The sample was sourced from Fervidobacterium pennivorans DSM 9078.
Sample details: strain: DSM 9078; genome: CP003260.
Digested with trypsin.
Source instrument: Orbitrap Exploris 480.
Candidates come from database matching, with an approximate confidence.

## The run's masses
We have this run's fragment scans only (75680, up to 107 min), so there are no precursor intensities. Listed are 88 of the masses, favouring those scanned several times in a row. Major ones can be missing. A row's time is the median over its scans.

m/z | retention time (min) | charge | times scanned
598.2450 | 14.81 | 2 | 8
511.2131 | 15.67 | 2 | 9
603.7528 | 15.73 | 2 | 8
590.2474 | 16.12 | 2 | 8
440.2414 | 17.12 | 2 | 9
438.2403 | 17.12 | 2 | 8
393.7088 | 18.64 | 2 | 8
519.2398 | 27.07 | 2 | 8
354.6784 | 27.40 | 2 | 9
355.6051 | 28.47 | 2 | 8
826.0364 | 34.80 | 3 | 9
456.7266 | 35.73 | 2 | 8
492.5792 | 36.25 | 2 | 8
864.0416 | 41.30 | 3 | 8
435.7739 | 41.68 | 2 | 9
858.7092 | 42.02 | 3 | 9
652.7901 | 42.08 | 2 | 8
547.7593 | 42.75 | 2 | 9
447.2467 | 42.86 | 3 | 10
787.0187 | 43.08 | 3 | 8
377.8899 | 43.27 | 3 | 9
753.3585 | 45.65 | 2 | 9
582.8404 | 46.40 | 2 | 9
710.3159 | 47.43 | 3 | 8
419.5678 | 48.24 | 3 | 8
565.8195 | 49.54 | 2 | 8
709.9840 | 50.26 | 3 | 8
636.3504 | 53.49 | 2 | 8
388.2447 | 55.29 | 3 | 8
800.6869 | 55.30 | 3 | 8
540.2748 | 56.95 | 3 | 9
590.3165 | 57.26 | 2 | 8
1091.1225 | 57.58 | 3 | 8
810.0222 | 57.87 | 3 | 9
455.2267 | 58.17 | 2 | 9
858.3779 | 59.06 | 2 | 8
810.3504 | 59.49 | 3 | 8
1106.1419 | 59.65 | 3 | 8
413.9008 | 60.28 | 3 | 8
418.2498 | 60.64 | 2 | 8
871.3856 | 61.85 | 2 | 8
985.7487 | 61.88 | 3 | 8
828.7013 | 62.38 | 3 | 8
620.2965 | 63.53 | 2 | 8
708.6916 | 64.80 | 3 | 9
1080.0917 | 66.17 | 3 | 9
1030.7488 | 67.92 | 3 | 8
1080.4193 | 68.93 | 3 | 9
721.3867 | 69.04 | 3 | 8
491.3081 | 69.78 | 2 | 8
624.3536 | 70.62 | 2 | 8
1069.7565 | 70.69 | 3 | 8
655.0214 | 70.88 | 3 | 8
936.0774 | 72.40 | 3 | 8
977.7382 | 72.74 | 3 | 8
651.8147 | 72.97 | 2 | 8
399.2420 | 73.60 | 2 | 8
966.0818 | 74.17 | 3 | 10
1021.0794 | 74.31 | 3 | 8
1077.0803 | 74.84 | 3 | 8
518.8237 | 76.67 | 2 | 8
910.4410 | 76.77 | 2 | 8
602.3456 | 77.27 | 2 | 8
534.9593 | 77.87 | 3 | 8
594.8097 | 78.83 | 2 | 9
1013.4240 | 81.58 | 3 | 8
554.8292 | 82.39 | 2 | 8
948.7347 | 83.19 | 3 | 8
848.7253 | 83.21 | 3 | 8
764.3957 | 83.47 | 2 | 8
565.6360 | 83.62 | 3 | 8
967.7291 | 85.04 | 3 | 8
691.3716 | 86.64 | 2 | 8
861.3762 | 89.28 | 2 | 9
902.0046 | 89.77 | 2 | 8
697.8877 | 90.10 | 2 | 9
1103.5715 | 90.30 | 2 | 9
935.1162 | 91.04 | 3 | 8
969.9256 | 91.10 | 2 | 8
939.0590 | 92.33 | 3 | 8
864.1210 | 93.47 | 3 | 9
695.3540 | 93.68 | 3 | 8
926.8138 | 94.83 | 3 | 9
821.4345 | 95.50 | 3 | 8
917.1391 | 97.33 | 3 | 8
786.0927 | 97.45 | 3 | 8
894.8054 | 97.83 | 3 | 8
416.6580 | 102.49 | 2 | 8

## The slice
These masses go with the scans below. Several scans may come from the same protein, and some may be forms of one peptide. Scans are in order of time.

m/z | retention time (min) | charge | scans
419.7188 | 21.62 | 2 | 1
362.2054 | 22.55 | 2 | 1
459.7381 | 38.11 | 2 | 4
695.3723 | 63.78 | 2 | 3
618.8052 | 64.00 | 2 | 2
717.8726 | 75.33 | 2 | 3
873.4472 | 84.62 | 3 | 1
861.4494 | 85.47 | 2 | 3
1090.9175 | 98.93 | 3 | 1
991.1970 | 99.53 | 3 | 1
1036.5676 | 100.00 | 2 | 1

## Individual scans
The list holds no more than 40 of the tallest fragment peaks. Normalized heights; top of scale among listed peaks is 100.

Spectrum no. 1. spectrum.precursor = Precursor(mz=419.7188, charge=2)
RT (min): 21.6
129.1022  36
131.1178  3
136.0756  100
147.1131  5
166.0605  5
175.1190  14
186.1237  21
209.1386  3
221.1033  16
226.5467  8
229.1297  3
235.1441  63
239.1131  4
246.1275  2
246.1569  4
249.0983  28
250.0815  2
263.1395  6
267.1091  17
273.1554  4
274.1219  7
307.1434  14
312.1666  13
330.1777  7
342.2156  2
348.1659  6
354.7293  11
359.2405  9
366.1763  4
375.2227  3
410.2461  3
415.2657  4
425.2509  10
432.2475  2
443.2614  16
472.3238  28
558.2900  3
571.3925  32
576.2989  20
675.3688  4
Ions assigned: 375.2227: y3 +KLD, 432.2475: y4 +G, 576.2989: y6 +GS, 675.3688: y7 +V, 263.1395: b2 +YV, 558.2900: y6-H2O, 235.1441: a2, 273.1554: int. SGK, 330.1777: int. GSGK, 136.0756: imm Y
Top candidate: YVGSGKLD
Match confidence: 0.65
Other candidates: none of these (0.35)

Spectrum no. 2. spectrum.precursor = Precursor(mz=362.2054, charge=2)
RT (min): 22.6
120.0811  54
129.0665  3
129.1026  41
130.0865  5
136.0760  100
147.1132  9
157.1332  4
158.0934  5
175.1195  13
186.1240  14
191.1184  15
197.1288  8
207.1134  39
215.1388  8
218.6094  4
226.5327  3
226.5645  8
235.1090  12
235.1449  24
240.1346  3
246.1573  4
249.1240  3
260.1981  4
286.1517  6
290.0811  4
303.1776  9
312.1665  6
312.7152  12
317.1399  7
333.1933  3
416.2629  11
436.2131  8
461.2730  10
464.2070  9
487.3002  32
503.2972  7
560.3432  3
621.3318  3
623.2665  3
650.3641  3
Ions assigned: 260.1981: y2 +KL, 461.2730: y5 +GSG, 560.3432: y6 +V, 464.2070: b5, 235.1449: a2, 136.0760: imm Y
Top candidate: YVGSGKL
Match confidence: 0.30
Other candidates: none of these (0.70)

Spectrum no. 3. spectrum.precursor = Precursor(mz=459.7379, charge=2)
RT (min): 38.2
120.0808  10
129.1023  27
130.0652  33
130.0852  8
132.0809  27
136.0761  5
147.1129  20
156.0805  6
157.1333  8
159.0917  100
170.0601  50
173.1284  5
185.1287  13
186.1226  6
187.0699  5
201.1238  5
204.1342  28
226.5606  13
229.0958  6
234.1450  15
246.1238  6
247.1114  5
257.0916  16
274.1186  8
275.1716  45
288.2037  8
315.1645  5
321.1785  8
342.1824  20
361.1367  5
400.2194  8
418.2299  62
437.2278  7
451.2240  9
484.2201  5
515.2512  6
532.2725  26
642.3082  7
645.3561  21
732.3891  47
Ions assigned: 147.1129: y1 +K, 234.1450: y2 +S, 321.1785: y3 +S, 418.2299: y4 +P, 532.2725: y5 +N, 645.3561: y6 +I, 732.3891: y7 +S, 274.1186: b2 +WS, 129.1023: y1-H2O, 130.0852: y1-NH3, 400.2194: y4-H2O, 515.2512: y5-NH3, 484.2201: b4-NH3, 246.1238: a2, 451.2240: p-NH3++, 173.1284: int. SI-CO, 201.1238: int. SI, 315.1645: int. SIN, 159.0917: imm W
Top candidate: WSINPSSK
Match confidence: 0.99

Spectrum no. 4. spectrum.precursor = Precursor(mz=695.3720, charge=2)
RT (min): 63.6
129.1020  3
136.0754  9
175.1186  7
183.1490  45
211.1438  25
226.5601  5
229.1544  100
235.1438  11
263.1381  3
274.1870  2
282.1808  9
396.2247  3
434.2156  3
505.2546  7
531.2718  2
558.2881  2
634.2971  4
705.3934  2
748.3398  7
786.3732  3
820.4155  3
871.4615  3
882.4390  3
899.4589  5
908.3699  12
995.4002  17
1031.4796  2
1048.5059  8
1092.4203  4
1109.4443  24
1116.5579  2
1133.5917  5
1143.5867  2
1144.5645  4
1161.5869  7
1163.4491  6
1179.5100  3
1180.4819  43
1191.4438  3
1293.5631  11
Ions assigned: 229.1544: y2 +PL, 263.1381: b2 +YV, 705.3934: b7, 820.4155: b8 +D, 1048.5059: b11 +GNG, 1161.5869: b12 +I, 211.1438: y2-H2O, 1031.4796: b11-NH3, 1143.5867: b12-H2O, 1144.5645: b12-NH3, 235.1438: a2, 1133.5917: a12, 136.0754: imm Y
Top candidate: YVGSGKLDGNGIPL
Match confidence: 0.90

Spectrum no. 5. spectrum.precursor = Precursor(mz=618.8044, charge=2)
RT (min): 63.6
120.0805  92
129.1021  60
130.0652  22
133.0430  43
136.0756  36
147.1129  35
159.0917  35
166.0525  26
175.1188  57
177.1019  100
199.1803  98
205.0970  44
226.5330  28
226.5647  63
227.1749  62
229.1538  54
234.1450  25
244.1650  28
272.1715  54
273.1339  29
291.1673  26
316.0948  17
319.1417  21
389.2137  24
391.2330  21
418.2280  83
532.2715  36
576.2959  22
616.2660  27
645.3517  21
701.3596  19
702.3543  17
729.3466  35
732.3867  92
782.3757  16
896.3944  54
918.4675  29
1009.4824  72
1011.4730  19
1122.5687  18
Against scan 3, the neutral mass is about 318.13 Da heavier. Recurring here: scan 3's y1, y2, y4, y5, y6 and y7.
Ions assigned: 147.1129: y1 +K, 234.1450: y2 +S, 418.2280: y4 +PS, 532.2715: y5 +N, 645.3517: y6 +I, 732.3867: y7 +S, 918.4675: y8 +W, 205.0970: b2 +GF, 319.1417: b3 +N, 129.1021: y1-H2O, 177.1019: a2, 120.0805: imm F, 159.0917: imm W
Top candidate: GFNWSINPSSK
Match confidence: 0.99

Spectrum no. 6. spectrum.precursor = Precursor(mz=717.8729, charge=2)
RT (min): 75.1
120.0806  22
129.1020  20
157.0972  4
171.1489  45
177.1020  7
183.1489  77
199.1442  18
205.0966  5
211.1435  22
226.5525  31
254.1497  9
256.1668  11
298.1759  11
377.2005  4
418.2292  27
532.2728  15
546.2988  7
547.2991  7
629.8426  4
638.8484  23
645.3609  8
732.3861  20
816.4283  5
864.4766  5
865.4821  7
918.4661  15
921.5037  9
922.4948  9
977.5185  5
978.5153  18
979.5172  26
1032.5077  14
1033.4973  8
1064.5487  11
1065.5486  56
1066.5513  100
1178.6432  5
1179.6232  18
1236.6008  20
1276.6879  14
Against scan 5, this peptide measures about 198.14 Da heavier. Recurring here: that scan's y4, y5, y6, y7 and y8.
Ions assigned: 418.2292: y4, 532.2728: y5 +N, 645.3609: y6 +I, 732.3861: y7 +S, 918.4661: y8 +W, 1032.5077: y9 +N, 1236.6008: y11 +GF, 199.1442: b2 +VV, 256.1668: b3 +G, 129.1020: y1-H2O, 171.1489: a2, 120.0806: imm F
Top candidate: VVGFNWSINPSSK
Match confidence: 0.99

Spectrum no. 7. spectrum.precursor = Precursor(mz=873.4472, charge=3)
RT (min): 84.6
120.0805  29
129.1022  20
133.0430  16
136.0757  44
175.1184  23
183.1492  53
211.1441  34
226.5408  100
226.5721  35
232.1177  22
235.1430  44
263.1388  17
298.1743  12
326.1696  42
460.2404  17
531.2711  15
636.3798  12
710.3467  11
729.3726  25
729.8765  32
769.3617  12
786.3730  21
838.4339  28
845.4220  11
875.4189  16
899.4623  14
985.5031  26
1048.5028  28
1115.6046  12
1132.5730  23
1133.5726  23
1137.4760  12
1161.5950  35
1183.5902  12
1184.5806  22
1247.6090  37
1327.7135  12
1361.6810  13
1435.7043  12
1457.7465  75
Compared with scan 4, the neutral mass is about 1228.59 Da heavier. Shared peaks include scan 4's b2, b11 and b12. Moved by the same mass: that scan's y2 to 1457.7465 (y12 here).
Ions assigned: 636.3798: y5, 838.4339: y7 +SD, 985.5031: y8 +F, 1132.5730: y9 +F, 1247.6090: y10 +D, 1457.7465: y12 +PL, 729.3726: y12++, 263.1388: b2 +YV, 1048.5028: b11, 1161.5950: b12 +I, 129.1022: y1-H2O, 235.1430: a2, 183.1492: int. IP-CO, 211.1441: int. IP, 326.1696: int. PLD, 120.0805: imm F, 136.0757: imm Y, 729.8765: y12++ isotope, 1133.5726: y9 isotope
Top candidate: YVGSGKLDGNGIPLDFFSDVYARK
Match confidence: 0.90

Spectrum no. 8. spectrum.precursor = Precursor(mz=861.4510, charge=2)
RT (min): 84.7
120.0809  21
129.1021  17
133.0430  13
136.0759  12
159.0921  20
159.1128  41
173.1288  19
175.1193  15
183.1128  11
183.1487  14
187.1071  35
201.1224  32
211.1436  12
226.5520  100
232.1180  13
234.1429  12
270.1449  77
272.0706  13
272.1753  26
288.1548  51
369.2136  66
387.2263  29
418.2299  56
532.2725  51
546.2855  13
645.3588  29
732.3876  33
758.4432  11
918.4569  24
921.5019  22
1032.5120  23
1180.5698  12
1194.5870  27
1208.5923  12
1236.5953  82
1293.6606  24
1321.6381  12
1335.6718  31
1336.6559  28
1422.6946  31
Relative to scan 6, the neutral mass is about 287.16 Da heavier. Shared peaks include that scan's y4, y5, y6, y7, y8, y9 and y11.
Ions assigned: 234.1429: y2 +SK, 418.2299: y4 +PS, 532.2725: y5 +N, 645.3588: y6 +I, 732.3876: y7 +S, 918.4569: y8 +W, 1032.5120: y9 +N, 1236.5953: y11 +GF, 1335.6718: y12 +V, 187.1071: b2 +SV, 288.1548: b3 +T, 387.2263: b4 +V, 129.1021: y1-H2O, 270.1449: b3-H2O, 369.2136: b4-H2O, 159.1128: a2, 173.1288: int. VT-CO, 183.1128: int. VT-H2O, 201.1224: int. VT, 120.0809: imm F, 159.0921: imm W
Top candidate: SVTVVGFNWSINPSSK
Match confidence: 0.90

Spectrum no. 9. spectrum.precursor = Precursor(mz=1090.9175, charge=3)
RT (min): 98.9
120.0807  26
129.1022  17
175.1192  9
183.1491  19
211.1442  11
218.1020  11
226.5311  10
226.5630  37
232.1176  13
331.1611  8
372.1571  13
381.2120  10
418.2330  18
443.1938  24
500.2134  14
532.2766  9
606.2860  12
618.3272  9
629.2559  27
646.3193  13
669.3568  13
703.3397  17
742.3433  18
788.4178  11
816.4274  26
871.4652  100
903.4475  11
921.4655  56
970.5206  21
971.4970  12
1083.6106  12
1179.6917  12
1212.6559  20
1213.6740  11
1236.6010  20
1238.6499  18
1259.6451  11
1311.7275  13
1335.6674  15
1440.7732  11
Against scan 8, the neutral mass is about 1548.84 Da heavier. Shared peaks include scan 8's y4, y5, y11 and y12.
Ions assigned: 418.2330: y4, 532.2766: y5 +N, 1236.6010: y11, 1335.6674: y12 +V, 1238.6499: b11, 129.1022: y1-H2O, 120.0807: imm F
Top candidate: GNKDIQIIENIPTLSVTVVGFNWSINPSSK
Match confidence: 0.60
Other candidates: none of these (0.40)

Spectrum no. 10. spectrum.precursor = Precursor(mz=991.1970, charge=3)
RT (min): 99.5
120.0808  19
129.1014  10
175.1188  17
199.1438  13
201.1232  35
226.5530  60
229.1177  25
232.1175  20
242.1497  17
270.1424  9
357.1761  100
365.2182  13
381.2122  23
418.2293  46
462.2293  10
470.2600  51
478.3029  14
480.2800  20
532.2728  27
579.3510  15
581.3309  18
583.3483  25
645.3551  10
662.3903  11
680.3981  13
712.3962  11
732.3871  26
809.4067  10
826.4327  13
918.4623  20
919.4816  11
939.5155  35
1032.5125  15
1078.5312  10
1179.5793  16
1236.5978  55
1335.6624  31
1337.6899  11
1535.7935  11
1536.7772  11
Relative to scan 8, this peptide measures about 1249.68 Da heavier. The peaks in common include that scan's y4, y5, y6, y7, y8, y9, y11 and y12.
Ions assigned: 418.2293: y4, 532.2728: y5 +N, 645.3551: y6 +I, 732.3871: y7 +S, 918.4623: y8 +W, 1032.5125: y9 +N, 1179.5793: y10 +F, 1236.5978: y11 +G, 1335.6624: y12 +V, 1535.7935: y14 +TV, 229.1177: b2 +DI, 357.1761: b3 +Q, 470.2600: b4 +I, 583.3483: b5 +I, 826.4327: b7 +EN, 939.5155: b8 +I, 129.1014: y1-H2O, 809.4067: b7-NH3, 201.1232: a2, 199.1438: int. VV, 242.1497: int. IQ, 120.0808: imm F
Top candidate: DIQIIENIPTLSVTVVGFNWSINPSSK
Match confidence: 0.99

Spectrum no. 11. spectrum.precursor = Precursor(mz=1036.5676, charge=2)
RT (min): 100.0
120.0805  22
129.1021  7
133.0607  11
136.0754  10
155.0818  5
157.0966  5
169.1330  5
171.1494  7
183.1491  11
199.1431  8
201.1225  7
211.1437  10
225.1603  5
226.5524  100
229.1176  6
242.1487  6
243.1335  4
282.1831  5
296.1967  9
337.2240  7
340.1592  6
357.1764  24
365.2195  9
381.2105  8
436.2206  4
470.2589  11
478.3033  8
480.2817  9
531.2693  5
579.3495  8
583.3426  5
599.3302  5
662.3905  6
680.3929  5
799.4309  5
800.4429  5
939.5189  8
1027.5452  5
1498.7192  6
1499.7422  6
Relative to scan 10, the neutral mass is about 899.45 Da lighter. Shared peaks include that scan's b2, b3, b4, b5 and b8. Moved by the same mass: scan 10's y9 to 133.0607 (y1 here), y12 to 436.2206 (y4 here).
Ions assigned: 133.0607: y1 +N, 436.2206: y4 +VGF, 229.1176: b2 +DI, 357.1764: b3 +Q, 470.2589: b4 +I, 583.3426: b5 +I, 939.5189: b8 +ENI, 201.1225: a2, 1027.5452: p-H2O++, 120.0805: imm F
Top candidate: DIQIIENIPTLSVTVVGFN
Match confidence: 0.85
Other candidates: none of these (0.15)

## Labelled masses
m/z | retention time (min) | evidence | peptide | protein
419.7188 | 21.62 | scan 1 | YVGSGKLD (uncertain) | ABC-type dipeptide transport system, periplasmic component (H9UBI5), if the peptide is right
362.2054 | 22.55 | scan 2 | YVGSGKL (only a guess) | ABC-type dipeptide transport system, periplasmic component (H9UBI5), if the peptide is right
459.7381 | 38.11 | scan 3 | WSINPSSK | ABC-type dipeptide transport system, periplasmic component (H9UBI5)
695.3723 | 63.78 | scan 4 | YVGSGKLDGNGIPL | ABC-type dipeptide transport system, periplasmic component (H9UBI5)
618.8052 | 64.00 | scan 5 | GFNWSINPSSK | ABC-type dipeptide transport system, periplasmic component (H9UBI5)
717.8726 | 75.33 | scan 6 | VVGFNWSINPSSK | ABC-type dipeptide transport system, periplasmic component (H9UBI5)
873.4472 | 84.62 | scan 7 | YVGSGKLDGNGIPLDFFSDVYARK | ABC-type dipeptide transport system, periplasmic component (H9UBI5)
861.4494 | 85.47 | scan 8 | SVTVVGFNWSINPSSK | ABC-type dipeptide transport system, periplasmic component (H9UBI5)
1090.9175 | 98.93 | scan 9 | GNKDIQIIENIPTLSVTVVGFNWSINPSSK (uncertain) | ABC-type dipeptide transport system, periplasmic component (H9UBI5), if the peptide is right
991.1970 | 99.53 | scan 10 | DIQIIENIPTLSVTVVGFNWSINPSSK | ABC-type dipeptide transport system, periplasmic component (H9UBI5)
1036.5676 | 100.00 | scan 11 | DIQIIENIPTLSVTVVGFN | ABC-type dipeptide transport system, periplasmic component (H9UBI5)

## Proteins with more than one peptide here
- Scans 3, 4, 5, 6, 7, 8, 10 and 11: 8 peptides of ABC-type dipeptide transport system, periplasmic component (Ferpe_0761, H9UBI5). These scans cover residues 325-375 of its 615 residues. Scans 1, 2 and 9 may belong here too.